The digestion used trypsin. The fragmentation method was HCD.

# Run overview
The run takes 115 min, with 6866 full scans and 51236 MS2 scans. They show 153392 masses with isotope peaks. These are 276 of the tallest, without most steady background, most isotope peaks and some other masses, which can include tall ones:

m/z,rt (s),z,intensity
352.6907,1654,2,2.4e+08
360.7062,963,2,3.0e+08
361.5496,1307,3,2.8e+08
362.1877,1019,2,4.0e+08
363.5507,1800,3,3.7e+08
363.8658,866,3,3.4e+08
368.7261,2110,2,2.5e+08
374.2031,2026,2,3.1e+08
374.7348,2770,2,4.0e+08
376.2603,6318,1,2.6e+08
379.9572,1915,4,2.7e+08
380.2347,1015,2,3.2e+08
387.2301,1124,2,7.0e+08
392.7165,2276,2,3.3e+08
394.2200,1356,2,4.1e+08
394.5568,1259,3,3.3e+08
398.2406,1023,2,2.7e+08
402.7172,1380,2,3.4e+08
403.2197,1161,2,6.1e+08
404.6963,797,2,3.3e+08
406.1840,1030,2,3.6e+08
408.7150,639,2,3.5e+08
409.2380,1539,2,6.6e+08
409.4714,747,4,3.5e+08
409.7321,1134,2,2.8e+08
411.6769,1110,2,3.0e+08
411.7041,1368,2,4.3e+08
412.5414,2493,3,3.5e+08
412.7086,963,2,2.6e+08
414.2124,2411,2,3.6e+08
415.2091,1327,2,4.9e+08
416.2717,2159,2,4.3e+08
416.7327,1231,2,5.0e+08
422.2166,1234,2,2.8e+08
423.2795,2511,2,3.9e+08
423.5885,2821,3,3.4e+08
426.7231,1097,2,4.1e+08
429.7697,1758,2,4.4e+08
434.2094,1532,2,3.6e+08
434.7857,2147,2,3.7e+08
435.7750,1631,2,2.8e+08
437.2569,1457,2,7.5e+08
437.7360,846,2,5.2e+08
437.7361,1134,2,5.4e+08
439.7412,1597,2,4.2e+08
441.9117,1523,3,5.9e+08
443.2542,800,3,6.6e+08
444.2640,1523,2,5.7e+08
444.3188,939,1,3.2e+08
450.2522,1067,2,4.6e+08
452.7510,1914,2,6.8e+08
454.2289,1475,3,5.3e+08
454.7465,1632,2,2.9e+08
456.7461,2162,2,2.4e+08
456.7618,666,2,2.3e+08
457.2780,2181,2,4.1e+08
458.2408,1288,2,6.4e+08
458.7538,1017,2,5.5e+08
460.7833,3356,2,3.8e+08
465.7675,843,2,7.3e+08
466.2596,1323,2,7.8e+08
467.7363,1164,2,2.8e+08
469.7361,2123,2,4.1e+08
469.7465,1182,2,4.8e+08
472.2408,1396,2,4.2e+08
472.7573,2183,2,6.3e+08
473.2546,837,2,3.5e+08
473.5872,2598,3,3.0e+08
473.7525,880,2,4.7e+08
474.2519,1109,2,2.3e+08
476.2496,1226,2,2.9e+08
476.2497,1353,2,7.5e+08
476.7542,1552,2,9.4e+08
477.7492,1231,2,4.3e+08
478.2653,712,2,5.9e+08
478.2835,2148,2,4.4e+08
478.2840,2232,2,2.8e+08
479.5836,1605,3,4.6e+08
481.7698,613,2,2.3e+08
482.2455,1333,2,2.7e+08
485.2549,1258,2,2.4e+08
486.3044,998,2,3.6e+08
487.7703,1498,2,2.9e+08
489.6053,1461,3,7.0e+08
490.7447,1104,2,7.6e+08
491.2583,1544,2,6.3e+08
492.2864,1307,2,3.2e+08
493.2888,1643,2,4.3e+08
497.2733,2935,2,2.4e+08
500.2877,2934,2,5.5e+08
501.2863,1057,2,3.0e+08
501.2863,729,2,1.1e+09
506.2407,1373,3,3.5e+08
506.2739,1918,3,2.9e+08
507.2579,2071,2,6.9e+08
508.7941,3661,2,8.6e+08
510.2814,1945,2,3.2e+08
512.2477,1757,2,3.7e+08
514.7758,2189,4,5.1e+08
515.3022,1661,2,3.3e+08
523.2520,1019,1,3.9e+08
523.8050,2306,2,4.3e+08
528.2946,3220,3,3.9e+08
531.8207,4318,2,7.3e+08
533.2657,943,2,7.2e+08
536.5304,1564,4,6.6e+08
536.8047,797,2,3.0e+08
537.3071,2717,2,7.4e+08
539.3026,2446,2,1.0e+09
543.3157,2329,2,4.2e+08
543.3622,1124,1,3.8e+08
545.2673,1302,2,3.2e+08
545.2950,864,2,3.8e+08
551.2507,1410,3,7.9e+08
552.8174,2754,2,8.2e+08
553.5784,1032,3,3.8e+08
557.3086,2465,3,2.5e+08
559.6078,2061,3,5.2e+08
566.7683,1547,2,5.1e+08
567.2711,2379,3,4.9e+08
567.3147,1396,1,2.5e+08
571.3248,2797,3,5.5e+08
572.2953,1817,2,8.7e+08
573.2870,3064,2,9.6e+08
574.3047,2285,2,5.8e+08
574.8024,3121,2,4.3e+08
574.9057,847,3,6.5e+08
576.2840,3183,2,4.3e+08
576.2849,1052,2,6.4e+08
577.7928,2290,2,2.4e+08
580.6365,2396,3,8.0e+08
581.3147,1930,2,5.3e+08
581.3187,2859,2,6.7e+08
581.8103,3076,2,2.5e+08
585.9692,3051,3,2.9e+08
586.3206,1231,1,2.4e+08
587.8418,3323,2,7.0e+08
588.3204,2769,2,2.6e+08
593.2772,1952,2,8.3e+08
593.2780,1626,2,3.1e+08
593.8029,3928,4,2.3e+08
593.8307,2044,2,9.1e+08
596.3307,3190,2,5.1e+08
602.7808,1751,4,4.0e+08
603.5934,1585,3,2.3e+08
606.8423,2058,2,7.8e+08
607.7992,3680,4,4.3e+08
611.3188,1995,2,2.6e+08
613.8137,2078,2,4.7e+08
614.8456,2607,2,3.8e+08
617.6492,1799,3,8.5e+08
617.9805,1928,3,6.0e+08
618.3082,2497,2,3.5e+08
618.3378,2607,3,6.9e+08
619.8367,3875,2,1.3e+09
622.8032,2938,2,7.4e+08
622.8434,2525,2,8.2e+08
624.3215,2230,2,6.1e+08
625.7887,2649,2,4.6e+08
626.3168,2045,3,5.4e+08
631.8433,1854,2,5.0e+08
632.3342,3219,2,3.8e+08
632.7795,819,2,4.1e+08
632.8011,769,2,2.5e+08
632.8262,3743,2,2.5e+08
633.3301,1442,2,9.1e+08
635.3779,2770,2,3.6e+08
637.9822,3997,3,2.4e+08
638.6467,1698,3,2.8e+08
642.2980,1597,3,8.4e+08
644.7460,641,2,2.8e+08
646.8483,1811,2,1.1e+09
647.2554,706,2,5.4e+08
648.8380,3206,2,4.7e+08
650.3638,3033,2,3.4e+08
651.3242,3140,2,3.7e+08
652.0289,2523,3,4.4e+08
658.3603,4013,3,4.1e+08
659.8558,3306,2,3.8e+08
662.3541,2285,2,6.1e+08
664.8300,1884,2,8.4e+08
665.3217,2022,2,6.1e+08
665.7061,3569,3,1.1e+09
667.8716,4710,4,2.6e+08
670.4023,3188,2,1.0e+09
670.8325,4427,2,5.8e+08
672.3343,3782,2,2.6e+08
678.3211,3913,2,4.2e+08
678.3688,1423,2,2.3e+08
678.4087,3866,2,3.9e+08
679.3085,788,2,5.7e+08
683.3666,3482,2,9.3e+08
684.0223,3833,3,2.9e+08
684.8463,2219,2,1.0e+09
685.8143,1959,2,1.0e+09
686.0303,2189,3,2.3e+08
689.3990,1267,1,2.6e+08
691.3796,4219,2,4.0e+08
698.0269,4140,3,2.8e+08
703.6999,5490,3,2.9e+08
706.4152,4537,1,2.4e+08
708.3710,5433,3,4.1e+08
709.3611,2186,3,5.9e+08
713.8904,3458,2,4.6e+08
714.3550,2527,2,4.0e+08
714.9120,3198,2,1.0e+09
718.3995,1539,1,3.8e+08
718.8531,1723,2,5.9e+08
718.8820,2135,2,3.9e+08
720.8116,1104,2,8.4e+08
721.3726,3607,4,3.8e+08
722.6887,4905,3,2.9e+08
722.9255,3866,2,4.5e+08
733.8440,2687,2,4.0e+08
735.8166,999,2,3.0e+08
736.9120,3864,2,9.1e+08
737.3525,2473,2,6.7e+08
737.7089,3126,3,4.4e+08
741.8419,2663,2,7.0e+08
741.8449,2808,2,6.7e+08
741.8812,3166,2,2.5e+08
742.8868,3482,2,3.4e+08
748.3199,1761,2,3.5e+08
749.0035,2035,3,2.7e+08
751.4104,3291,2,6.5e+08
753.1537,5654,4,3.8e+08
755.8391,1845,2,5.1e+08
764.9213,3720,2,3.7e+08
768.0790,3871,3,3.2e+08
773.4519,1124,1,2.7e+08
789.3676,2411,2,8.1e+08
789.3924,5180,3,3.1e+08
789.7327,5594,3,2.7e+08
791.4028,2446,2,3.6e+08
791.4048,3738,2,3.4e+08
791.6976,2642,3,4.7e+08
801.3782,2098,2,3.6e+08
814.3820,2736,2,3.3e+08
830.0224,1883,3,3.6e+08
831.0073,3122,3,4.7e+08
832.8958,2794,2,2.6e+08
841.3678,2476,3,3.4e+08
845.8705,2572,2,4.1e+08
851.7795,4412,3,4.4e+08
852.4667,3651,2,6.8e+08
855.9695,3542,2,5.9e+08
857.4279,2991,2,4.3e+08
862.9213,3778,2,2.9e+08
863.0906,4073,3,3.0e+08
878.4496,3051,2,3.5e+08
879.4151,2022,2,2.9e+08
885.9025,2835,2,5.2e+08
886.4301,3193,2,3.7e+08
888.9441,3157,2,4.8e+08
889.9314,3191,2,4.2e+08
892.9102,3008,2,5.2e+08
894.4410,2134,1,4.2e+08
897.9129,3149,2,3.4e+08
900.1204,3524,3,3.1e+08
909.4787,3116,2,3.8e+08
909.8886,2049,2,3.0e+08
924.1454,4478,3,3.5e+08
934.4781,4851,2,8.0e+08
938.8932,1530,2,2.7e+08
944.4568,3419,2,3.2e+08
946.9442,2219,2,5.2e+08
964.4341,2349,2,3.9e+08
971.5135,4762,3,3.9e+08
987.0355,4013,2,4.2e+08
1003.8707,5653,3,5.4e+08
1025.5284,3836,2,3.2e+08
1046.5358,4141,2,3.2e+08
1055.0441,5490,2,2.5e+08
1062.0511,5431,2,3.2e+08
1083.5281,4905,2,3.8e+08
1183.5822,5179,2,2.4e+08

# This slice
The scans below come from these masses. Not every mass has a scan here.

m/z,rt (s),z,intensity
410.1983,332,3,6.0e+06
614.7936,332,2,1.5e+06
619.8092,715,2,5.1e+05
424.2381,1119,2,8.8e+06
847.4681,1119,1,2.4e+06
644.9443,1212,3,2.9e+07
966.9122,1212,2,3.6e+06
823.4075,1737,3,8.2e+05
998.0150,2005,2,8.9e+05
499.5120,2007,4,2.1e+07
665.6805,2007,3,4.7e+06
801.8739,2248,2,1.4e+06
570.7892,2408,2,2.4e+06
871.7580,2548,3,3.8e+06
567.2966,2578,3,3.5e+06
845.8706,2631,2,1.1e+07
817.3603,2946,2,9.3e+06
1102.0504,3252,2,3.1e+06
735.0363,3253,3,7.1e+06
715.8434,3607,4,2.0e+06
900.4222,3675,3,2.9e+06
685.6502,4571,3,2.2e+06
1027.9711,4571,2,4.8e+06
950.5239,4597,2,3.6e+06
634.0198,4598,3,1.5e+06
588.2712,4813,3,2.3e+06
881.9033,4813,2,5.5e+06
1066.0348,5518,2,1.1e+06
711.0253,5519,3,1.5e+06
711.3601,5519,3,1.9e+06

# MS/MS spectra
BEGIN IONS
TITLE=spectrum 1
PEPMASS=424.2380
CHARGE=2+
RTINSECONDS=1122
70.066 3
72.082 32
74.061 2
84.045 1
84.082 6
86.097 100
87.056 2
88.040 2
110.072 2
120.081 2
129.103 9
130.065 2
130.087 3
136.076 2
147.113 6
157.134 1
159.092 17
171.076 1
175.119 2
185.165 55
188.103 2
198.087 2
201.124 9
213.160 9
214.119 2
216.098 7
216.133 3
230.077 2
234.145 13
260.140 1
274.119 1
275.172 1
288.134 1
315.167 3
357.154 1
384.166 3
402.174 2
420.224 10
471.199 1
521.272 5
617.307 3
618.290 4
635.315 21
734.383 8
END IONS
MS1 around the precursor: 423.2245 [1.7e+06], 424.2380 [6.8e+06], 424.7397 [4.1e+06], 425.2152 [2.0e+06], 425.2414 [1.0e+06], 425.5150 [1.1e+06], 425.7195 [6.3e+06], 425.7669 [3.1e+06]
Fragment annotation: y1 +K at 147.113 | y2 +S at 234.145 | y3 +W at 420.224 | y4 +T at 521.272 | y5 +N at 635.315 | y6 +V at 734.383 | b2 +LV at 213.160 | y1-18 at 129.103 | y1-17 at 130.087 | y2-18 at 216.133 | y5-18 at 617.307 | y5-17 at 618.290 | a2 at 185.165 | NT-28 internal at 188.103 | NT-18 internal at 198.087 | VN internal at 214.119 | NT internal at 216.098 | TW-28 internal at 260.140 | WS internal at 274.119 | TW internal at 288.134 | VNT internal at 315.167 | NTW-18 internal at 384.166 | NTW internal at 402.174 | immonium V at 72.082 | immonium T at 74.061 | immonium K-17 at 84.082 | immonium L/I at 86.097 | immonium N at 87.056 | immonium W at 159.092
Rank 1: LVNTWSK (prob. 99%)

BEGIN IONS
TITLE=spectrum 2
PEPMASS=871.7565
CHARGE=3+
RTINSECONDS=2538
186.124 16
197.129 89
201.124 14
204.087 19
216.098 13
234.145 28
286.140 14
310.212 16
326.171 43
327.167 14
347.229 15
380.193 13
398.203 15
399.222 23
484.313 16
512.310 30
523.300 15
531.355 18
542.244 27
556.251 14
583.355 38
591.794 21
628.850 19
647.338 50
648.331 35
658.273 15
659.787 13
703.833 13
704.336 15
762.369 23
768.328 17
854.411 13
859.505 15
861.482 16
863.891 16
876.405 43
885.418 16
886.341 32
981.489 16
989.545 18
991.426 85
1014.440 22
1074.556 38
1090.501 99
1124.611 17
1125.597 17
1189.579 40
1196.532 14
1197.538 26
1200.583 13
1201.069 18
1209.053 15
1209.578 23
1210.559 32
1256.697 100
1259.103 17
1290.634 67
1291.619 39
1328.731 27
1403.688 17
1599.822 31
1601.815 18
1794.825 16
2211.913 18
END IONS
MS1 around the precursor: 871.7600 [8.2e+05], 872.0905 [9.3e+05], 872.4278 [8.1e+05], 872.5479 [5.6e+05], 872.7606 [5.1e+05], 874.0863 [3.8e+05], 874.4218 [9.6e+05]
Fragment annotation: y2 +SK at 234.145 | y3 +L at 347.229 | y6 +GNE at 647.338 | y7 +D at 762.369 | y8 +N at 876.405 | y9 +D at 991.426 | y10 +V at 1090.501 | y11 +V at 1189.579 | y12 +T at 1290.634 | y13 +I at 1403.688 | y15 +PV at 1599.822 | y22^2 at 1209.053 | b2 +PV at 197.129 | b3 +E at 326.171 | b5 +TD at 542.244 | b8 +DND at 886.341 | b9 +K at 1014.440 | b10^2 +P at 556.251 | b11 +V at 1210.559 | b13-18^2 at 703.833 | b13-17^2 at 704.336 | TV internal at 201.124 | PVI internal at 310.212
Rank 1: PVETDDNDKPVITVVDNDGNELSK (prob. 99%)

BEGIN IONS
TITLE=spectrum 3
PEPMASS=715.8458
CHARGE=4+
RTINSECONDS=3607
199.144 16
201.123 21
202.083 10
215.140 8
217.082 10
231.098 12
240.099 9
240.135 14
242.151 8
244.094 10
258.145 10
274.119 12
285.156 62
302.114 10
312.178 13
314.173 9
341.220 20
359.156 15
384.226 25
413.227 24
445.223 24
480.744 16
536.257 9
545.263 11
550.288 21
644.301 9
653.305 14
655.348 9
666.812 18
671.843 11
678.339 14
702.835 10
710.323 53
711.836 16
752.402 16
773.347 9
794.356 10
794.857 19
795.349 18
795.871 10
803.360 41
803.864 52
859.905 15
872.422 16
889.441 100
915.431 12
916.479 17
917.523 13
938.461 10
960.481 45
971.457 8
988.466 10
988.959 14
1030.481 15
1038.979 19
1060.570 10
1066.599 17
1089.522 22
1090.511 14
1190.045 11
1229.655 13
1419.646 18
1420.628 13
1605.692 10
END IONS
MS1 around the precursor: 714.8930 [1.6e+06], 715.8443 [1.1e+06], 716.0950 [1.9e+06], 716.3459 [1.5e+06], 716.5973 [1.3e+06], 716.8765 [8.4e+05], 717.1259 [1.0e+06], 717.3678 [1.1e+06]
Fragment annotation: y2 +HR at 312.178 | y3 +T at 413.227 | y4 +H at 550.288 | y5 +Q at 678.339 | y7 +PN at 889.441 | y7^2 at 445.223 | y8 +A at 960.481 | y8^2 at 480.744 | y9 +E at 1089.522 | y9^2 at 545.263 | y11^2 +NE at 666.812 | y12 +S at 1419.646 | y12^2 at 710.323 | y13^2 +W at 803.360 | y14^2 +L at 859.905 | y16^2 +EQ at 988.466 | y17^2 +T at 1038.979 | b3 +GQV at 285.156 | b4 +V at 384.226 | y7-17 at 872.422 | y9-18^2 at 536.257 | y13-18^2 at 794.356 | y13-17^2 at 794.857 | y15-17^2 at 915.431 | y17-17^2 at 1030.481 | VV internal at 199.144 | SN internal at 202.083 | TE internal at 231.098 | QL internal at 242.151 | NE internal at 244.094 | WS internal at 274.119 | DW internal at 302.114 | VVD internal at 314.173 | TEQ internal at 359.156 | y13^2 iso1 at 803.864
Rank 1: GQVVVDWTEQLWSNEEAPNQHTHR (prob. 99%)

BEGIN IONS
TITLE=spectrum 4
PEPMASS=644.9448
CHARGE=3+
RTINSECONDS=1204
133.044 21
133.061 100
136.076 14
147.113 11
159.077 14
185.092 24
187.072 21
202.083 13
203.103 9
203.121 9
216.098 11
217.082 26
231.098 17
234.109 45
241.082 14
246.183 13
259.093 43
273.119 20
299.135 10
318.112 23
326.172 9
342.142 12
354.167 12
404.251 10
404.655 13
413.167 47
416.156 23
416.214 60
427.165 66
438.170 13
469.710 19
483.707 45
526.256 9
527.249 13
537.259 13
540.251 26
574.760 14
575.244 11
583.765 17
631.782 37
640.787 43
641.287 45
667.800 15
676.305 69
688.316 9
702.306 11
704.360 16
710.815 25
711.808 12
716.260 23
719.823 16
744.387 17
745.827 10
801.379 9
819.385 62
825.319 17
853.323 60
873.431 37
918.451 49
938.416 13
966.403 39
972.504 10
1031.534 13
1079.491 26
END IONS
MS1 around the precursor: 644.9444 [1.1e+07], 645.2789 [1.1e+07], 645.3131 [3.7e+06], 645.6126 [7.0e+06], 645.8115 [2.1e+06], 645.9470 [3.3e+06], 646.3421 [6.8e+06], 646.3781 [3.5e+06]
Fragment annotation: y1 +N at 133.061 | y2 +T at 234.109 | b3 +YDH at 416.156 | b6 +AND at 716.260 | b7 +H at 853.323 | b7^2 at 427.165 | b8 +I at 966.403 | b8^2 at 483.707 | b9 +I at 1079.491 | b9^2 at 540.251 | b10^2 +S at 583.765 | b11^2 +N at 640.787 | b12^2 +A at 676.305 | b13^2 +S at 719.823 | y2-18 at 216.098 | y2-17 at 217.082 | b10-18^2 at 574.760 | b11-18^2 at 631.782 | b13-18^2 at 710.815 | a8 at 938.416 | AS internal at 159.077 | TT-18 internal at 185.092 | SN internal at 202.083 | TT internal at 203.103 | SNA internal at 273.119 | immonium C(cam) at 133.044 | immonium Y at 136.076 | b11^2 iso1 at 641.287
Rank 1: YDHANDHIISNASC[Carbamidomethyl]TTN (prob. 99%)

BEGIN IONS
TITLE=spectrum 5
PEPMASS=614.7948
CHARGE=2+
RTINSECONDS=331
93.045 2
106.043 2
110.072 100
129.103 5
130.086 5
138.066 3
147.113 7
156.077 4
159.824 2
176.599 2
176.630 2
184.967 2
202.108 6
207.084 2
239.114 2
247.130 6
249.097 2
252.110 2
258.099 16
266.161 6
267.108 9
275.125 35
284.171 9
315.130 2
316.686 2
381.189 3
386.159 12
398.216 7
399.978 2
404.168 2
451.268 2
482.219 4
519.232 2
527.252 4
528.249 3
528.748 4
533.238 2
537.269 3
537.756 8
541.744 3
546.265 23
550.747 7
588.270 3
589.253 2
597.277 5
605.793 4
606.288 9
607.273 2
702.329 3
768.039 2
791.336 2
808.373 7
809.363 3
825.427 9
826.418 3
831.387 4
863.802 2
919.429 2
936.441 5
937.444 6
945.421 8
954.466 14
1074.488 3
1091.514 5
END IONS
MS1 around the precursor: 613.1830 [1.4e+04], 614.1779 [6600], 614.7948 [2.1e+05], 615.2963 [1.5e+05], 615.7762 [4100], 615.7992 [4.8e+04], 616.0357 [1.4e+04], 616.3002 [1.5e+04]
Fragment annotation: y1 +K at 147.113 | y2 +H at 284.171 | y3 +N at 398.216 | y4 +E at 527.252 | y7 +GQL at 825.427 | y8 +E at 954.466 | y9 +H at 1091.514 | y9^2 at 546.265 | b2 +HH at 275.125 | b3 +E at 404.168 | b5 +GQ at 589.253 | b6 +L at 702.329 | b7 +E at 831.387 | b8 +N at 945.421 | b9^2 +H at 541.744 | y1-18 at 129.103 | y1-17 at 130.086 | y2-18 at 266.161 | y3-17 at 381.189 | y8-18 at 936.441 | y8-17 at 937.444 | y9-17 at 1074.488 | y9-18^2 at 537.269 | y9-17^2 at 537.756 | b3-18 at 386.159 | b9-17^2 at 533.238 | a2 at 247.130 | precursor-18^2 at 605.793 | precursor-17^2 at 606.288 | HE-28 internal at 239.114 | HE-18 internal at 249.097 | NH internal at 252.110 | HE internal at 267.108 | EGQ internal at 315.130 | immonium H at 110.072
Rank 1: HHEGQLENHK (prob. 99%)

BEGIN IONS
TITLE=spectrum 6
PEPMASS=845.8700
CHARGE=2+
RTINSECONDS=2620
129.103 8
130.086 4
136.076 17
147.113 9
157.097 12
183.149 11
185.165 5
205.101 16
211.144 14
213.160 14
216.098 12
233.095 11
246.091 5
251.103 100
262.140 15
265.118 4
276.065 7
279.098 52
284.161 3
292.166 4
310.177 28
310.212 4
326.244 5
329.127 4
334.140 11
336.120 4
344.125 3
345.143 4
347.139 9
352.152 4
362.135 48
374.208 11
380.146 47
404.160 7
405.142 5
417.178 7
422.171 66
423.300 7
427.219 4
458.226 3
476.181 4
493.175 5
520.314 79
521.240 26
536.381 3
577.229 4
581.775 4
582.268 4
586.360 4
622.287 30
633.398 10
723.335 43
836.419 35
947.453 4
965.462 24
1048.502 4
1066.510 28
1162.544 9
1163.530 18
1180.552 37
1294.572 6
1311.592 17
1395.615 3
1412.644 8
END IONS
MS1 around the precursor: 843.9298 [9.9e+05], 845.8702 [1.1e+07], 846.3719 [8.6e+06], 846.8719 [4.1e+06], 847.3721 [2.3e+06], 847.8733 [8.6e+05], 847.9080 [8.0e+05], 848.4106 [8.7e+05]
Fragment annotation: y1 +K at 147.113 | y2 +D at 262.140 | y3 +C[Carbamidomethyl] at 422.171 | y4 +V at 521.240 | y5 +T at 622.287 | y6 +T at 723.335 | y7 +L at 836.419 | y8 +E at 965.462 | y9 +T at 1066.510 | y10 +N at 1180.552 | y11 +M at 1311.592 | y12 +T at 1412.644 | b2 +DY at 279.098 | b3 +T at 380.146 | y1-18 at 129.103 | y1-17 at 130.086 | y3-18 at 404.160 | y3-17 at 405.142 | y8-18 at 947.453 | y9-18 at 1048.502 | y10-18 at 1162.544 | y10-17 at 1163.530 | y10-18^2 at 581.775 | y10-17^2 at 582.268 | y11-17 at 1294.572 | y12-17 at 1395.615 | b3-18 at 362.135 | b4-18 at 493.175 | a2 at 251.103 | a3 at 352.152 | TM-28 internal at 205.101 | NT internal at 216.098 | TM internal at 233.095 | MN internal at 246.091 | YT internal at 265.118 | C[Carbamidomethyl]D internal at 276.065 | TMN-18 internal at 329.127 | NTE internal at 345.143 | TMN internal at 347.139 | NTEL internal at 458.226 | MNTE internal at 476.181 | immonium Y at 136.076
Rank 1: DYTMNTELTTVC[Carbamidomethyl]DK (prob. 99%)

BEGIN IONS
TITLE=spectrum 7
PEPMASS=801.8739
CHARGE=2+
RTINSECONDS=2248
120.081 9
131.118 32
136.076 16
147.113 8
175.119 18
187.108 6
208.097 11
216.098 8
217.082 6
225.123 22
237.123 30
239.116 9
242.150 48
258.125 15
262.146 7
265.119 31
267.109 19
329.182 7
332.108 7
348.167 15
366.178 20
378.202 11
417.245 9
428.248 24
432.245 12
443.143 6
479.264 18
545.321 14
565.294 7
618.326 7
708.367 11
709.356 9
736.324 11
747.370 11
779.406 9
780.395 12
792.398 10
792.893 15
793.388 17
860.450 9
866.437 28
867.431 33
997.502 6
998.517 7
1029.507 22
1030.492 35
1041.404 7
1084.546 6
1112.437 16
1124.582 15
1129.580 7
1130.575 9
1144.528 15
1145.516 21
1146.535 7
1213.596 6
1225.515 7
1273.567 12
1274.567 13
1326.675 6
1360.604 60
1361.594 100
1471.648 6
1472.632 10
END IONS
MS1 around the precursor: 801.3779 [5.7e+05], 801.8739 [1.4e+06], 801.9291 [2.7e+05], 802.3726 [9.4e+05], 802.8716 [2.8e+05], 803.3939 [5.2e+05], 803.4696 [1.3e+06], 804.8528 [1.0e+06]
Fragment annotation: y1 +R at 175.119 | y3 +IE at 417.245 | y5 +YQ[Deamidated] at 709.356 | y6 +A at 780.395 | y7 +S at 867.431 | y8 +Y at 1030.492 | y9 +D at 1145.516 | y10 +E at 1274.567 | y11 +S at 1361.594 | b2 +IQ at 242.150 | b3 +S at 329.182 | b6 +EDY at 736.324 | y12-18 at 1471.648 | y12-17 at 1472.632 | b2-17 at 225.123 | SED internal at 332.108 | immonium Y at 136.076
Rank 1: IQSEDYSAYQ[Deamidated]IER (prob. 85%); else IQSEDYSAYQIER via the M+1 peak (prob. 10%)

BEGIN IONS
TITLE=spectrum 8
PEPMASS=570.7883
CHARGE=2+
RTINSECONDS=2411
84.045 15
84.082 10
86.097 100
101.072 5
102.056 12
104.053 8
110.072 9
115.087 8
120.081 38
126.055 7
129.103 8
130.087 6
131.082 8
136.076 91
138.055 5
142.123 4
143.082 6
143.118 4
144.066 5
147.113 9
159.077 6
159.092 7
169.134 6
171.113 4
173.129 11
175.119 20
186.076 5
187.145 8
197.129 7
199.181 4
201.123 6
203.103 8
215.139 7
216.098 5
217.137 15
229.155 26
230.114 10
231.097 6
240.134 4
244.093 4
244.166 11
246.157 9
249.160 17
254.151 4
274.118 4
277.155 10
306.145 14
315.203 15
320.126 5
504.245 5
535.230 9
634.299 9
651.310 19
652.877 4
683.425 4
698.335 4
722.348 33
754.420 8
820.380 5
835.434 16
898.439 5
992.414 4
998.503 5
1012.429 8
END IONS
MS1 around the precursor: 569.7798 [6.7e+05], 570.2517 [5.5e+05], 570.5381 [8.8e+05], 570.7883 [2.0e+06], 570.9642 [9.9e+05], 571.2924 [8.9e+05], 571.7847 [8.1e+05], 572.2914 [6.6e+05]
Fragment annotation: y1 +R at 175.119 | y2 +A at 246.157 | y4 +EE at 504.245 | y5 +F at 651.310 | y6 +A at 722.348 | y7 +L at 835.434 | y8 +Y at 998.503 | b2 +AA at 143.082 | b3 +Y at 306.145 | a2 at 115.087 | YL-28 internal at 249.160 | YL internal at 277.155 | immonium E-18 at 84.045 | immonium L/I at 86.097 | immonium E at 102.056 | immonium F at 120.081 | immonium Y at 136.076
Rank 1: AAYLAFEEAR (prob. 99%)

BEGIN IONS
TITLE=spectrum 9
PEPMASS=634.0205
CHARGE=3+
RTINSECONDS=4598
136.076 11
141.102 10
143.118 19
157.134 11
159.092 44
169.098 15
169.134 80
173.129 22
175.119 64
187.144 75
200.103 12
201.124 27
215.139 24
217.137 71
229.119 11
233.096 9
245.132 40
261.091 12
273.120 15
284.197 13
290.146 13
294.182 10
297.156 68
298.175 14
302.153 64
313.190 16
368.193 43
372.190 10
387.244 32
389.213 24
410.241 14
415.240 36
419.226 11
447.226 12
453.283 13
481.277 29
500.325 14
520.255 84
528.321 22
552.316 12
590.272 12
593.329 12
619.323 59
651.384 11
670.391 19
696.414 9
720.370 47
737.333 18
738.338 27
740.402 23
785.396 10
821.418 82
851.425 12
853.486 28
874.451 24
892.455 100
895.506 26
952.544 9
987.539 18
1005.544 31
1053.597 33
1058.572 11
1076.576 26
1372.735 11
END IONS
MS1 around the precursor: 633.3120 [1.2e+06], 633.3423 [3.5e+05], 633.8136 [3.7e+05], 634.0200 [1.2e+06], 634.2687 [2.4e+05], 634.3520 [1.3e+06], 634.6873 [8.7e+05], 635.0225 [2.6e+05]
Fragment annotation: y1 +R at 175.119 | y2 +D at 290.146 | y3 +V at 389.213 | y4 +M at 520.255 | y5 +V at 619.323 | y6 +T at 720.370 | y7 +T at 821.418 | y8 +A at 892.455 | y9 +L at 1005.544 | y10 +A at 1076.576 | y13 +PAQ at 1372.735 | b2 +LM at 245.132 | b3 +G at 302.153 | b4 +I at 415.240 | b5 +L at 528.321 | b7 +PA at 696.414 | b9 +QA at 895.506 | y2-17 at 273.120 | y3-17 at 372.190 | y8-18 at 874.451 | y10-18 at 1058.572 | a2 at 217.137 | a4 at 387.244 | a5 at 500.325 | PA-28 internal at 141.102 | PA internal at 169.098 | TV-28 internal at 173.129 | AQ internal at 200.103 | TV internal at 201.124 | GIL internal at 284.197 | PAQ internal at 297.156 | PAQA internal at 368.193 | LPAQ internal at 410.241 | PAQAL internal at 481.277 | PAQALA internal at 552.316
Rank 1: LMGILPAQALATTVMVDR (prob. 99%)

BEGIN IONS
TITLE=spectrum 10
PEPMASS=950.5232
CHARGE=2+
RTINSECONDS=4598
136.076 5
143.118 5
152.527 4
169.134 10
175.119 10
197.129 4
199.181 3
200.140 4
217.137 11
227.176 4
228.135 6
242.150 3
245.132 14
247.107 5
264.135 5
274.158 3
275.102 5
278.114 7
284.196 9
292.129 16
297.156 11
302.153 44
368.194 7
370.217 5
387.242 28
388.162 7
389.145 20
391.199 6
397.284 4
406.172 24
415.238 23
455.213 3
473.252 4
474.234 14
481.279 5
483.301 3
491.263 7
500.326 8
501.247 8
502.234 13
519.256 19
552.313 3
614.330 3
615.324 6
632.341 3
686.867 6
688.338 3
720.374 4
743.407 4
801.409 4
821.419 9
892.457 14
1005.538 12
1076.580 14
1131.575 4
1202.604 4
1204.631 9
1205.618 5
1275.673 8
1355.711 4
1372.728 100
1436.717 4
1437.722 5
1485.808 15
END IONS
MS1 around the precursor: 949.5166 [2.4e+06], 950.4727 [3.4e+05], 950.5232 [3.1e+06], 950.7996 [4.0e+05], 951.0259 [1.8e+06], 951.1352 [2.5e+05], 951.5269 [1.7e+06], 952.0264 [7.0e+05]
Same neutral mass as scan 9, in a different charge state and at about the same time. The peaks in common include that scan's b4, y1, y6, y7, y8, y9, y10 and y13.
Fragment annotation: y1 +R at 175.119 | y6 at 720.374 | y7 +T at 821.419 | y8 +A at 892.457 | y9 +L at 1005.538 | y10 +A at 1076.580 | y11 +Q at 1204.631 | y12 +A at 1275.673 | y13 +P at 1372.728 | y13^2 at 686.867 | y14 +L at 1485.808 | y14^2 at 743.407 | b2 +LM at 245.132 | b3 +G at 302.153 | b4 +I at 415.238 | y13-17 at 1355.711 | a2 at 217.137 | a3 at 274.158 | a4 at 387.242 | IL-28 internal at 199.181 | IL internal at 227.176 | GIL internal at 284.196 | PAQ internal at 297.156 | PAQA internal at 368.194 | PAQAL internal at 481.279 | PAQALA internal at 552.313
Rank 1: LMGILPAQALATTVMVDR (prob. 99%)

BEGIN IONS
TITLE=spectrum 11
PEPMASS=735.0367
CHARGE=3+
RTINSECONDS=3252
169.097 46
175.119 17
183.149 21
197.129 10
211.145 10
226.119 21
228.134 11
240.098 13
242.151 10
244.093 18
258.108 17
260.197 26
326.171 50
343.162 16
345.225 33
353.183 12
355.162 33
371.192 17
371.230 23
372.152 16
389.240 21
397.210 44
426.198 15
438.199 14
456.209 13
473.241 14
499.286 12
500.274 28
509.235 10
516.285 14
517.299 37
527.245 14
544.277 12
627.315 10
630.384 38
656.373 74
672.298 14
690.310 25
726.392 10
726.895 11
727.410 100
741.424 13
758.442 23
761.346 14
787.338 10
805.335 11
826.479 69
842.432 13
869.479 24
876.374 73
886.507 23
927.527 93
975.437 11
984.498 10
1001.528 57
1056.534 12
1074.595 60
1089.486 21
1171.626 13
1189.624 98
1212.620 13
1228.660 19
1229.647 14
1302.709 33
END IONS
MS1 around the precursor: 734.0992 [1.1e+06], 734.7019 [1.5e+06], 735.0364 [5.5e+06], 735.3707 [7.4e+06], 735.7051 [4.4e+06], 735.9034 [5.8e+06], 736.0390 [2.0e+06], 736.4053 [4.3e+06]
Fragment annotation: y2 +IK at 260.197 | y3 +E at 389.240 | y4 +Q at 517.299 | y5 +I at 630.384 | y6 +Q at 758.442 | y7 +Q at 886.507 | y8 +D at 1001.528 | y10 +GL at 1171.626 | y11 +G at 1228.660 | b2 +AP at 169.097 | b4 +QE at 426.198 | b5 +T at 527.245 | b6 +Y at 690.310 | b7 +A at 761.346 | b8 +D at 876.374 | b9 +V at 975.437 | b11 +GG at 1089.486 | y3-18 at 371.230 | y4-18 at 499.286 | y4-17 at 500.274 | y7-17 at 869.479 | y8-17 at 984.498 | b5-18 at 509.235 | b6-18 at 672.298 | GGL internal at 228.134 | ADVG internal at 343.162 | IQE-18 internal at 353.183 | PQE internal at 355.162 | IQE internal at 371.192 | DQQ internal at 372.152 | PQET internal at 456.209
Rank 1: APQETYADVGGLDQQIQEIK (prob. 99%)
Looks chimeric with: APIDFTVAPVDAVR, 2+, precursor 735.90. Ions: y1 at 175.119 | y3 at 345.225 | b4 at 397.210 | b5 at 544.277 | y6 at 656.373 | y7 at 727.410 | y8 at 826.479 | y9 at 927.527 | y10 at 1074.595 | y11 at 1189.624 | y12 at 1302.709

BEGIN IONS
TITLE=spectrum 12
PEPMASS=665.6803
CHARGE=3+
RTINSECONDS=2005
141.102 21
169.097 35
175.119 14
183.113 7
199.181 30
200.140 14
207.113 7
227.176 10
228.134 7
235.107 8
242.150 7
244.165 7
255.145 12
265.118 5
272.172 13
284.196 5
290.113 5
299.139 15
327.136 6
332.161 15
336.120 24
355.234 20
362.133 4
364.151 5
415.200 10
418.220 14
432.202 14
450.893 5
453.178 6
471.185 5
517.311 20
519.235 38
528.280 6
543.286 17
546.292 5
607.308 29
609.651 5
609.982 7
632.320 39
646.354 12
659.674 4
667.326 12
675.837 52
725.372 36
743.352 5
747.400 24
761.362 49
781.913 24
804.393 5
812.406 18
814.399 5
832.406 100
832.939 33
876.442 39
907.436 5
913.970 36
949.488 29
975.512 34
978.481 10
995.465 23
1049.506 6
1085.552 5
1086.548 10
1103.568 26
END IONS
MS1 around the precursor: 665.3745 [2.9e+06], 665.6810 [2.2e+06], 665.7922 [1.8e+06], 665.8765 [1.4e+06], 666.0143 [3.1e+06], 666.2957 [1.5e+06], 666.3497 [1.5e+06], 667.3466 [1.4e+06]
Fragment annotation: y1 +R at 175.119 | y3 +WG at 418.220 | y7 at 812.406 | y11^2 at 607.308 | y12^2 +H at 675.837 | y13^2 +V at 725.372 | y14^2 +L at 781.913 | y16^2 +YT at 913.970 | y16^3 at 609.651 | y17^2 +A at 949.488 | b2 +PA at 169.097 | b3 +Y at 332.161 | b5 +TL at 546.292 | y12-17^2 at 667.326 | b4-18 at 415.200 | a2 at 141.102 | precursor-18^3 at 659.674 | y16^3 iso1 at 609.982
Rank 1: PAYTLVHGTSRPPAEWGR (prob. 99%)

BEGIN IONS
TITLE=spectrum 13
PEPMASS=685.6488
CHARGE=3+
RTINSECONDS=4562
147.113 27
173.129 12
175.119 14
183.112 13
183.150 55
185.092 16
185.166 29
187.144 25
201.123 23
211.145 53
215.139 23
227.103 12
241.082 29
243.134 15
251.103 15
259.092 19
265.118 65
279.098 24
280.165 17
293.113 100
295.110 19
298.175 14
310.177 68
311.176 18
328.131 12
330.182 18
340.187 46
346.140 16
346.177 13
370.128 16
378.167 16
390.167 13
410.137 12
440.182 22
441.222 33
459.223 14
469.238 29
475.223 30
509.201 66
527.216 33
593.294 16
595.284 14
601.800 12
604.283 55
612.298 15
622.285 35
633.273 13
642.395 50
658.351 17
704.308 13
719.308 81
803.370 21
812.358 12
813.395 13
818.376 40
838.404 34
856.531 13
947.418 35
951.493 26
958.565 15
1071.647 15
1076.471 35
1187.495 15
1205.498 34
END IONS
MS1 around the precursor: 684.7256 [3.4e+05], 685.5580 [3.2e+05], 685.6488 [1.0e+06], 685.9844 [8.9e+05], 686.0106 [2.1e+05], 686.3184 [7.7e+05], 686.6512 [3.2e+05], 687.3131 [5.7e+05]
Fragment annotation: y1 +K at 147.113 | y2 +Y at 310.177 | y3 +M at 441.222 | y4 +Y at 604.283 | y5 +D at 719.308 | y6 +V at 818.376 | y7 +E at 947.418 | y8 +E at 1076.471 | y9 +E at 1205.498 | b2 +YE at 293.113 | b3 +F at 440.182 | b4 +S at 527.216 | y9-18 at 1187.495 | b4-18 at 509.201 | b5-18 at 622.285 | a2 at 265.118 | SI-28 internal at 173.129 | SI-18 internal at 183.112 | IP-28 internal at 183.150 | SI internal at 201.123 | IP internal at 211.145 | LE-28 internal at 215.139 | EE-18 internal at 241.082 | LE internal at 243.134 | DY-28 internal at 251.103 | EE internal at 259.092 | DY internal at 279.098 | SIP-18 internal at 280.165 | YM internal at 295.110 | SIP internal at 298.175 | PLE internal at 340.187 | VDY internal at 378.167 | DYM internal at 410.137
Rank 1: YEFSIPLEEEVDYMYK (prob. 99%)

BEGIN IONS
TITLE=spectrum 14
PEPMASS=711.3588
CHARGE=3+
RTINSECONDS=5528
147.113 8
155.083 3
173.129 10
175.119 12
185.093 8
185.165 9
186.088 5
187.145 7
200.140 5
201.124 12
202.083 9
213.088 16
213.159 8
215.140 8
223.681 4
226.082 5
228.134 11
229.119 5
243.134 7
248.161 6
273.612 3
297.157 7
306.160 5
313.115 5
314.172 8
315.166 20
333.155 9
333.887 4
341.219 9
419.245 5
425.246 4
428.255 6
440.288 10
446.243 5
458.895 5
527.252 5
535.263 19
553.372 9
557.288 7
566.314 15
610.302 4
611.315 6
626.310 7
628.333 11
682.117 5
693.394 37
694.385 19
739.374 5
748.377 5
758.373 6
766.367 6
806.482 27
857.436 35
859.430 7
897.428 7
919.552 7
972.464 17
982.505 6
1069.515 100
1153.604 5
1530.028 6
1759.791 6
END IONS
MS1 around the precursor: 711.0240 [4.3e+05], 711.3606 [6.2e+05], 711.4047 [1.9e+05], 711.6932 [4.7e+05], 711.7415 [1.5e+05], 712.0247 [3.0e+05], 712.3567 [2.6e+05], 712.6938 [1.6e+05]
Fragment annotation: y1 +R at 175.119 | y2 +M at 306.160 | y3 +L at 419.245 | y4 +F at 566.314 | y6 +YQ at 857.436 | y7 +D at 972.464 | y8 +P at 1069.515 | y8^2 at 535.263 | b2 +NS at 202.083 | b3 +I at 315.166 | b4 +L at 428.255 | b5 +E at 557.288 | b6 +A at 628.333 | y10-18^2 at 626.310 | b3-18 at 297.157 | b7-17 at 758.373 | SI-28 internal at 173.129 | PD-28 internal at 185.093 | SI internal at 201.124 | PD internal at 213.088 | LE-28 internal at 215.140 | LE internal at 243.134 | LEA internal at 314.172
Rank 1: NSILEAFSSLPDYQFLMR via the M+1 peak (prob. 99%)

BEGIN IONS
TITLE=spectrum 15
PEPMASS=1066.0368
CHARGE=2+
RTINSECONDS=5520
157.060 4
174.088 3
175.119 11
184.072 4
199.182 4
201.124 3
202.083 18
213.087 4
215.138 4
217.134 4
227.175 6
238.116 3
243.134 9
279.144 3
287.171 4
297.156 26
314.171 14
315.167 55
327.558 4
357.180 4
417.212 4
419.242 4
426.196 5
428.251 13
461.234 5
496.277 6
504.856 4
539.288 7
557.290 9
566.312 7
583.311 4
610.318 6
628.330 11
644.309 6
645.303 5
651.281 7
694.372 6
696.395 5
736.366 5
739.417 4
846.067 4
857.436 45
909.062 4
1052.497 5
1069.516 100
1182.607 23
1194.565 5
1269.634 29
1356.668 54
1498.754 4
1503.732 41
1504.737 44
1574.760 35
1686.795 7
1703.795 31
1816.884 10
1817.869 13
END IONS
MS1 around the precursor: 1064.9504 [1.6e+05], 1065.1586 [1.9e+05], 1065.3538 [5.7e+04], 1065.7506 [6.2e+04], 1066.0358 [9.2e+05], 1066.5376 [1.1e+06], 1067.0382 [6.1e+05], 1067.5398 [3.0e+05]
Fragment annotation: y1 +R at 175.119 | y3 +LM at 419.242 | y4 +F at 566.312 | y5 +Q at 694.372 | y6 +Y at 857.436 | y8 +PD at 1069.516 | y9 +L at 1182.607 | y10 +S at 1269.634 | y11 +S at 1356.668 | y12 +F at 1503.732 | y13 +A at 1574.760 | y15 +LE at 1816.884 | b2 +NS at 202.083 | b3 +I at 315.167 | b4 +L at 428.251 | b5 +E at 557.290 | b6 +A at 628.330 | y8-17 at 1052.497 | y14-17 at 1686.795 | b2-18 at 184.072 | b3-18 at 297.156 | b5-18 at 539.288 | b6-18 at 610.318 | a2 at 174.088 | a3 at 287.171 | IL-28 internal at 199.182 | SI internal at 201.124 | PD internal at 213.087 | LE-28 internal at 215.138 | IL internal at 227.175 | LE internal at 243.134 | LEA internal at 314.171 | PDYQF internal at 651.281 | y12 iso1 at 1504.737
Rank 1: NSILEAFSSLPDYQFLMR (prob. 99%)

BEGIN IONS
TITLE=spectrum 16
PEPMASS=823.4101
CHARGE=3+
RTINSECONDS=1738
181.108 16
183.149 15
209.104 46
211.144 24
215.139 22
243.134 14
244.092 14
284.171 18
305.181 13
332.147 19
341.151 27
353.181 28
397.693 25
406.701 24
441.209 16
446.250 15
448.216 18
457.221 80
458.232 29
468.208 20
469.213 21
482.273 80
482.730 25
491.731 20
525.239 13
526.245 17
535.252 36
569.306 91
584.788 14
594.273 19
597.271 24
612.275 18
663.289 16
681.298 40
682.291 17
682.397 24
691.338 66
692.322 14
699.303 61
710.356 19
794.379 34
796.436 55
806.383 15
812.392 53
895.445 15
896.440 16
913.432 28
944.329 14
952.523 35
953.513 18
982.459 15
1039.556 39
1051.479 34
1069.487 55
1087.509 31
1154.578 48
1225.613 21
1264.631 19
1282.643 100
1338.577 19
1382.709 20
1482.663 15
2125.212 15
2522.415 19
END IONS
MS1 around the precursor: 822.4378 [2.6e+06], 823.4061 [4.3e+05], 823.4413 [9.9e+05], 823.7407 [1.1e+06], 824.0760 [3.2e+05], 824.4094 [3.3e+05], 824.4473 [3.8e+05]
Fragment annotation: y2 +HK at 284.171 | y4 +PT at 482.273 | y5 +S at 569.306 | y6 +L at 682.397 | y7 +N at 796.436 | y9 +GV at 952.523 | y10 +S at 1039.556 | y11 +D at 1154.578 | y12 +A at 1225.613 | y13 +G at 1282.643 | b2 +HA at 209.104 | b5 +TSQ at 525.239 | b6 +S at 612.275 | b7 +S at 699.303 | b8 +I at 812.392 | b8^2 at 406.701 | b9 +T at 913.432 | b9^2 at 457.221 | b11 +SS at 1087.509 | y13-18 at 1264.631 | b6-18 at 594.273 | b7-18 at 681.298 | b7-17 at 682.291 | b7-18^2 at 341.151 | b8-18 at 794.379 | b8-18^2 at 397.693 | b9-18 at 895.445 | b9-18^2 at 448.216 | b10-18 at 982.459 | b10-18^2 at 491.731 | b11-18 at 1069.487 | b11-18^2 at 535.252 | b12-18^2 at 584.788 | a2 at 181.108 | IT internal at 215.139 | GAD internal at 244.092 | b9-18 iso1 at 896.440
Rank 1: HATSQSSITSSVGADSGVNLSPTHK (prob. 99%)

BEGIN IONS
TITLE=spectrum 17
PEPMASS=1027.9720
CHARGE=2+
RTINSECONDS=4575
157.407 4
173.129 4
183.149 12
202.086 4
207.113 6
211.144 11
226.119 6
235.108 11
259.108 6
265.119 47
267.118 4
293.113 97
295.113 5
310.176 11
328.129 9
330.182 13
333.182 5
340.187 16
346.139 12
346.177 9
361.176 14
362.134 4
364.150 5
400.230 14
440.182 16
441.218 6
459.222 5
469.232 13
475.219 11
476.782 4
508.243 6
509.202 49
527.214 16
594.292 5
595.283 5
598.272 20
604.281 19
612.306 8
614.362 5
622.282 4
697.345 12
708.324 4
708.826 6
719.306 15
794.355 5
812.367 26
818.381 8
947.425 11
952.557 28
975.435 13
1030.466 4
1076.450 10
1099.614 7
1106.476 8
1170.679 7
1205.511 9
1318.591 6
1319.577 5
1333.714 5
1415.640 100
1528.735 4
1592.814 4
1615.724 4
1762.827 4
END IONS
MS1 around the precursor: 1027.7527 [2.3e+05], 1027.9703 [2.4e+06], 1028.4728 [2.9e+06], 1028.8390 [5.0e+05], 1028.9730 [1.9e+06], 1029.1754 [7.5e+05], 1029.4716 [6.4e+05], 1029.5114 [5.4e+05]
The same neutral mass as scan 13, at another charge and at about the same time. Recurring here: scan 13's y2, y3, y4, y5, y6, y7, y8 and y9.
Fragment annotation: y2 +YK at 310.176 | y3 +M at 441.218 | y4 +Y at 604.281 | y5 +D at 719.306 | y6 +V at 818.381 | y7 +E at 947.425 | y8 +E at 1076.450 | y9 +E at 1205.511 | y10 +L at 1318.591 | y11 +P at 1415.640 | y11^2 at 708.324 | y12 +I at 1528.735 | y14 +FS at 1762.827 | b2 +YE at 293.113 | b3 +F at 440.182 | b4 +S at 527.214 | b4-18 at 509.202 | b5-18 at 622.282 | a2 at 265.119 | IP-28 internal at 183.149 | FS-28 internal at 207.113 | IP internal at 211.144 | FS internal at 235.108 | YM-28 internal at 267.118 | YM internal at 295.113 | PLE internal at 340.187 | EFS-18 internal at 346.139 | EFS internal at 364.150 | PLEE internal at 469.232 | PLEEE internal at 598.272 | PLEEEV internal at 697.345 | y11^2 iso1 at 708.826
Rank 1: YEFSIPLEEEVDYMYK (prob. 99%)

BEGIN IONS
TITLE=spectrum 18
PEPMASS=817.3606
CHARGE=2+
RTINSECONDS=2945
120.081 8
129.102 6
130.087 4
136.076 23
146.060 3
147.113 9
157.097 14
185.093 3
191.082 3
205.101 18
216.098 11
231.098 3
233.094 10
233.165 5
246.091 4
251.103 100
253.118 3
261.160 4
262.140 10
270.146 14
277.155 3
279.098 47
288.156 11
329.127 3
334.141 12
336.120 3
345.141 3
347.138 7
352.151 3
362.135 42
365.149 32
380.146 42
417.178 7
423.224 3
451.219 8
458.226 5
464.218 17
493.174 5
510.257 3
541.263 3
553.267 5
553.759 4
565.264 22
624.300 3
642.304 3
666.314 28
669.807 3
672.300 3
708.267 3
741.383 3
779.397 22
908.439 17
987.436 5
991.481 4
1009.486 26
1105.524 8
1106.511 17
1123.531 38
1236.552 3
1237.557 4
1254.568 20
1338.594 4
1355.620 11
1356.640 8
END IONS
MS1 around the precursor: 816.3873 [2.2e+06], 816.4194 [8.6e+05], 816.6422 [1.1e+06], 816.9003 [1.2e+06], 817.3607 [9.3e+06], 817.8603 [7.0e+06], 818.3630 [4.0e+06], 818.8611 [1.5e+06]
Compared with scan 6, this peptide measures about 57.02 Da lighter. Shared peaks include scan 6's b2, b3, y1 and y2. Moved by the same mass: scan 6's y3 to 365.149, y4 to 464.218, y5 to 565.264, y6 to 666.314, y7 to 779.397.
Fragment annotation: y1 +K at 147.113 | y2 +D at 262.140 | y3 +C at 365.149 | y4 +V at 464.218 | y5 +T at 565.264 | y6 +T at 666.314 | y7 +L at 779.397 | y8 +E at 908.439 | y9 +T at 1009.486 | y10 +N at 1123.531 | y11 +M at 1254.568 | y12 +T at 1355.620 | b2 +DY at 279.098 | b3 +T at 380.146 | y1-18 at 129.102 | y1-17 at 130.087 | y3-18 at 347.138 | y9-18 at 991.481 | y10-18 at 1105.524 | y10-17 at 1106.511 | y10-18^2 at 553.267 | y10-17^2 at 553.759 | y11-18 at 1236.552 | y12-17 at 1338.594 | y12-17^2 at 669.807 | b3-18 at 362.135 | b4-18 at 493.174 | b6-18 at 708.267 | a2 at 251.103 | a3 at 352.151 | TM-28 internal at 205.101 | NT internal at 216.098 | TE internal at 231.098 | TM internal at 233.094 | MN internal at 246.091 | NTE internal at 345.141 | NTEL internal at 458.226 | immonium Y at 136.076 | y11-18 iso1 at 1237.557
Rank 1: DYTMNTELTTVCDK (prob. 99%)

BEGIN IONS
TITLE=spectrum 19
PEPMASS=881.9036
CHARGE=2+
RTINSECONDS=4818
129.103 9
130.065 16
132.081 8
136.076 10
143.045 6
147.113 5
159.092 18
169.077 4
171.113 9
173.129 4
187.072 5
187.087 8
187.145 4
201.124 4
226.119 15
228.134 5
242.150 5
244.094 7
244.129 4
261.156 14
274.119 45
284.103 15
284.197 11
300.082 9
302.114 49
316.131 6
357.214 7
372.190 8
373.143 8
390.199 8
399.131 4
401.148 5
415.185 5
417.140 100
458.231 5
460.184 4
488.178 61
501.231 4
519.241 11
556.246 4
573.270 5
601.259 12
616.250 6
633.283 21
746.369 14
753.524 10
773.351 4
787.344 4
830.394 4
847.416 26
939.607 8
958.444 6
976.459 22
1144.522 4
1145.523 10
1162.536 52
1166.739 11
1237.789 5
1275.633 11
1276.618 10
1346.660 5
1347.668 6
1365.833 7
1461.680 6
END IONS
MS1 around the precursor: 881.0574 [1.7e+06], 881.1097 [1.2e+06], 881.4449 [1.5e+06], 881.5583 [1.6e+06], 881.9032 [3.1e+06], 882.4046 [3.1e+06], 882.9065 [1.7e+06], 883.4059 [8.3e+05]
Fragment annotation: y1 +K at 147.113 | y2 +N at 261.156 | y3 +E at 390.199 | y4 +E at 519.241 | y5 +N at 633.283 | y6 +L at 746.369 | y7 +T at 847.416 | y8 +E at 976.459 | y9 +W at 1162.536 | y10 +I at 1275.633 | y11 +A at 1346.660 | y12 +D at 1461.680 | b2 +DW at 302.114 | b3 +D at 417.140 | b4 +A at 488.178 | b5 +I at 601.259 | b6 +W at 787.344 | y1-18 at 129.103 | y2-17 at 244.129 | y3-18 at 372.190 | y4-18 at 501.231 | y7-17 at 830.394 | y8-18 at 958.444 | y9-18 at 1144.522 | b2-18 at 284.103 | b3-18 at 399.131 | a2 at 274.119 | a4 at 460.184 | a5 at 573.270 | DA internal at 187.072 | LN internal at 228.134 | NE internal at 244.094 | WE internal at 316.131 | immonium W at 159.092 | y11 iso1 at 1347.668
Rank 1: DWDAIWETLNEENK (prob. 99%)

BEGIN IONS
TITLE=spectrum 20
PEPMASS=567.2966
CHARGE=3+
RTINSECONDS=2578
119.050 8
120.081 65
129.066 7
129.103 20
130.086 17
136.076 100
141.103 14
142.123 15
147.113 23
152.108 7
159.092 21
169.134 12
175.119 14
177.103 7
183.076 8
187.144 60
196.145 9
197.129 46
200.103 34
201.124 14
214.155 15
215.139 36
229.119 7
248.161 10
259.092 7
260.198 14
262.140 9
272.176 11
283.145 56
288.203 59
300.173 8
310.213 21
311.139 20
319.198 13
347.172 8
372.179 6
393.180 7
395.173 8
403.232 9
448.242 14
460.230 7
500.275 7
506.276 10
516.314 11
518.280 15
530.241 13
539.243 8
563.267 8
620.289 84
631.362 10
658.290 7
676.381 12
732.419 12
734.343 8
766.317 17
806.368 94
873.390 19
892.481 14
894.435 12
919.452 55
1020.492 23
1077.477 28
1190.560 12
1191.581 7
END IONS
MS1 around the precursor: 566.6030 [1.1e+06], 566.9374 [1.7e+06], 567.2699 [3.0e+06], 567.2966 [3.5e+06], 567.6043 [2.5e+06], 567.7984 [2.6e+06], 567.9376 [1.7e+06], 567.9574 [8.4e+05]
Fragment annotation: nothing assigned
Rank 1: no confident match
Seems to contain ions of: YFAQIGFSQQHMDK, 3+, precursor 567.27. Ions: y1 at 147.113 | y2 at 262.140 | b2 at 311.139 | y3 at 393.180 | y4 at 530.241 | y7 at 873.390 | y9 at 1077.477 | y10 at 1190.560

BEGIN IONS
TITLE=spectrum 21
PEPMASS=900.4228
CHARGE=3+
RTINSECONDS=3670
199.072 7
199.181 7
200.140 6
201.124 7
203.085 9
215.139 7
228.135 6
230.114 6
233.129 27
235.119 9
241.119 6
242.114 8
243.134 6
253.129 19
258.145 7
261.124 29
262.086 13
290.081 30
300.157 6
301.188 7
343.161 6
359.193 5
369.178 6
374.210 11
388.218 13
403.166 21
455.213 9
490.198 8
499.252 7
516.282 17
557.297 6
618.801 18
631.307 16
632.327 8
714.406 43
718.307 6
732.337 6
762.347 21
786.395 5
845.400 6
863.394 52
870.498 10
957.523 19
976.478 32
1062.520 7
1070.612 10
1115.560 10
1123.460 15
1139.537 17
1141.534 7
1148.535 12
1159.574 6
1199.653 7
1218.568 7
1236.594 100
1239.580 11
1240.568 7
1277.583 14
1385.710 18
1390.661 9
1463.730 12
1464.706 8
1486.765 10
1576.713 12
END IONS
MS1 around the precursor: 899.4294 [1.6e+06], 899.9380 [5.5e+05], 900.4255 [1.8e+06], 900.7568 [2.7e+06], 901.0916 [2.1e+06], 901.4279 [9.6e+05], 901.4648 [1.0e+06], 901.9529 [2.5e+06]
Fragment annotation: y3 +GPK at 301.188 | y4 +S at 388.218 | y5 +Q at 516.282 | y6 +D at 631.307 | y7 +M at 762.347 | y8 +T at 863.394 | y9 +I at 976.478 | y10 +Y at 1139.537 | y11 +P at 1236.594 | y11^2 at 618.801 | y13 +NL at 1463.730 | b2 +C[Carbamidomethyl]E at 290.081 | b3 +L at 403.166 | b4 +S at 490.198 | b10 at 1123.460 | y5-17 at 499.252 | a2 at 262.086 | IN-28 internal at 200.140 | LS internal at 201.124 | IT internal at 215.139 | IN internal at 228.135 | TQ internal at 230.114 | PY-28 internal at 233.129 | SGP internal at 242.114 | EL internal at 243.134 | PY internal at 261.124 | DIN internal at 343.161 | LPY internal at 374.210
Rank 1: C[Carbamidomethyl]ELSSTTQTDINLPYITMDQSGPK (prob. 99%)

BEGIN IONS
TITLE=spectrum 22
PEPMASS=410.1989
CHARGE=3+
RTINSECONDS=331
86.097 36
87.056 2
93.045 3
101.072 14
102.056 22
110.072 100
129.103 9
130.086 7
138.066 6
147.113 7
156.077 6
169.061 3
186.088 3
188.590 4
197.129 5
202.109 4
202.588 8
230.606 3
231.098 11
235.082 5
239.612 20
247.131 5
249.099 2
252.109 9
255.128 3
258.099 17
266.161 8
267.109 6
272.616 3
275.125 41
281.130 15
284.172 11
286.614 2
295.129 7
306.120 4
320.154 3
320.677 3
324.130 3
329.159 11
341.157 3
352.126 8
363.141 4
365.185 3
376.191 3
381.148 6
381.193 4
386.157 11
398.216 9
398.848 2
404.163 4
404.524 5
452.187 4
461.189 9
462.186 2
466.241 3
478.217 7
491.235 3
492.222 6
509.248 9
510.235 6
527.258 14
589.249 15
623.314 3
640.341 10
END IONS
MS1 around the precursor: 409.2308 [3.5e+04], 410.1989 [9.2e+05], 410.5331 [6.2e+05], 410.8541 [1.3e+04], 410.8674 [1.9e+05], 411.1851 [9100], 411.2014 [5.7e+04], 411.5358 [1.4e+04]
Same neutral mass as scan 5, in a different charge state and at about the same time. The peaks in common include that scan's b2, b3, b5, y1, y2, y3 and y4.
Fragment annotation: y1 +K at 147.113 | y2 +H at 284.172 | y3 +N at 398.216 | y4 +E at 527.258 | y5 +L at 640.341 | y5^2 at 320.677 | b2 +HH at 275.125 | b2^2 at 138.066 | b3 +E at 404.163 | b3^2 at 202.588 | b4 +G at 461.189 | b4^2 at 231.098 | b5 +Q at 589.249 | b5^2 at 295.129 | y1-18 at 129.103 | y1-17 at 130.086 | y2-18 at 266.161 | y4-18 at 509.248 | y4-17 at 510.235 | y4-18^2 at 255.128 | y5-17 at 623.314 | y6-17^2 at 376.191 | b3-18 at 386.157 | b5-17^2 at 286.614 | a2 at 247.131 | precursor-17^3 at 404.524 | GQ internal at 186.088 | HE-18 internal at 249.099 | NH internal at 252.109 | HE internal at 267.109 | HEG-18 internal at 306.120 | HEG internal at 324.130 | HEGQ internal at 452.187 | immonium L/I at 86.097 | immonium N at 87.056 | immonium Q at 101.072 | immonium E at 102.056 | immonium H at 110.072
Rank 1: HHEGQLENHK (prob. 99%)

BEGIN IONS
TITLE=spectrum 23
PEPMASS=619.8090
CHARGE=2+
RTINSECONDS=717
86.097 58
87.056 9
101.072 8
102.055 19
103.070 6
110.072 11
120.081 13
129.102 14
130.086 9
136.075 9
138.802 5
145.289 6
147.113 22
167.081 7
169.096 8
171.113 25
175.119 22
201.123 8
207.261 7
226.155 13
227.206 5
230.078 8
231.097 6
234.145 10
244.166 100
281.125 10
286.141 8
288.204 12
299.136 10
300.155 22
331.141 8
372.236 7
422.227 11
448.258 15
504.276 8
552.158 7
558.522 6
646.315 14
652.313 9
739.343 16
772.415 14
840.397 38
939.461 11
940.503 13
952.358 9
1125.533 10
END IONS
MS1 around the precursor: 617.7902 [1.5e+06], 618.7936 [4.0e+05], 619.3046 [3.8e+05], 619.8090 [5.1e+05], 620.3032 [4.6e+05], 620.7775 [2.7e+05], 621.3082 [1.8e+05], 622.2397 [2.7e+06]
Fragment annotation: y1 +K at 147.113 | y2 +S at 234.145 | y4 +ST at 422.227 | y6 +TE at 652.313 | y7 +S at 739.343 | y8 +T at 840.397 | y9 +V at 939.461 | y11 +GE at 1125.533 | b2 +IG at 171.113 | b3 +E at 300.155 | y1-18 at 129.102 | y1-17 at 130.086 | GEV internal at 286.141 | immonium L/I at 86.097 | immonium E at 102.055
Rank 1: IGEVTSTESTSK (prob. 99%)

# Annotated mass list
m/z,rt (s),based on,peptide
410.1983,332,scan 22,HHEGQLENHK
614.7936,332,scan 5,HHEGQLENHK
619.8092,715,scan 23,IGEVTSTESTSK
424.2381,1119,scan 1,LVNTWSK
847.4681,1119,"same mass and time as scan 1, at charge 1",LVNTWSK
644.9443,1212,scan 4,YDHANDHIISNASC[Carbamidomethyl]TTN
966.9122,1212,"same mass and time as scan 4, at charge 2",YDHANDHIISNASC[Carbamidomethyl]TTN
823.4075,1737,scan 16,HATSQSSITSSVGADSGVNLSPTHK
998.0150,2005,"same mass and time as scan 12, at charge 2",PAYTLVHGTSRPPAEWGR
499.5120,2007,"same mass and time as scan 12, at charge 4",PAYTLVHGTSRPPAEWGR
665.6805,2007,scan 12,PAYTLVHGTSRPPAEWGR
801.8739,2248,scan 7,IQSEDYSAYQ[Deamidated]IER
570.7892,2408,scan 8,AAYLAFEEAR
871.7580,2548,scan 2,PVETDDNDKPVITVVDNDGNELSK
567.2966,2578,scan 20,no label
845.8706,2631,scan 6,DYTMNTELTTVC[Carbamidomethyl]DK
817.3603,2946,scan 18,DYTMNTELTTVCDK
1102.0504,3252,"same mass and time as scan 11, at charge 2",APQETYADVGGLDQQIQEIK
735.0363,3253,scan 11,APQETYADVGGLDQQIQEIK
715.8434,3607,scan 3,GQVVVDWTEQLWSNEEAPNQHTHR
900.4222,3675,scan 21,C[Carbamidomethyl]ELSSTTQTDINLPYITMDQSGPK
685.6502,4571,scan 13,YEFSIPLEEEVDYMYK
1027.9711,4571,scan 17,YEFSIPLEEEVDYMYK
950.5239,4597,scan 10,LMGILPAQALATTVMVDR
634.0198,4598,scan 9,LMGILPAQALATTVMVDR
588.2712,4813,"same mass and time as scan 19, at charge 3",DWDAIWETLNEENK
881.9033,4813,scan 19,DWDAIWETLNEENK
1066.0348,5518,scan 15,NSILEAFSSLPDYQFLMR
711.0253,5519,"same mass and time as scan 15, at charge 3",NSILEAFSSLPDYQFLMR
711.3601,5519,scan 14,NSILEAFSSLPDYQFLMR via the M+1 peak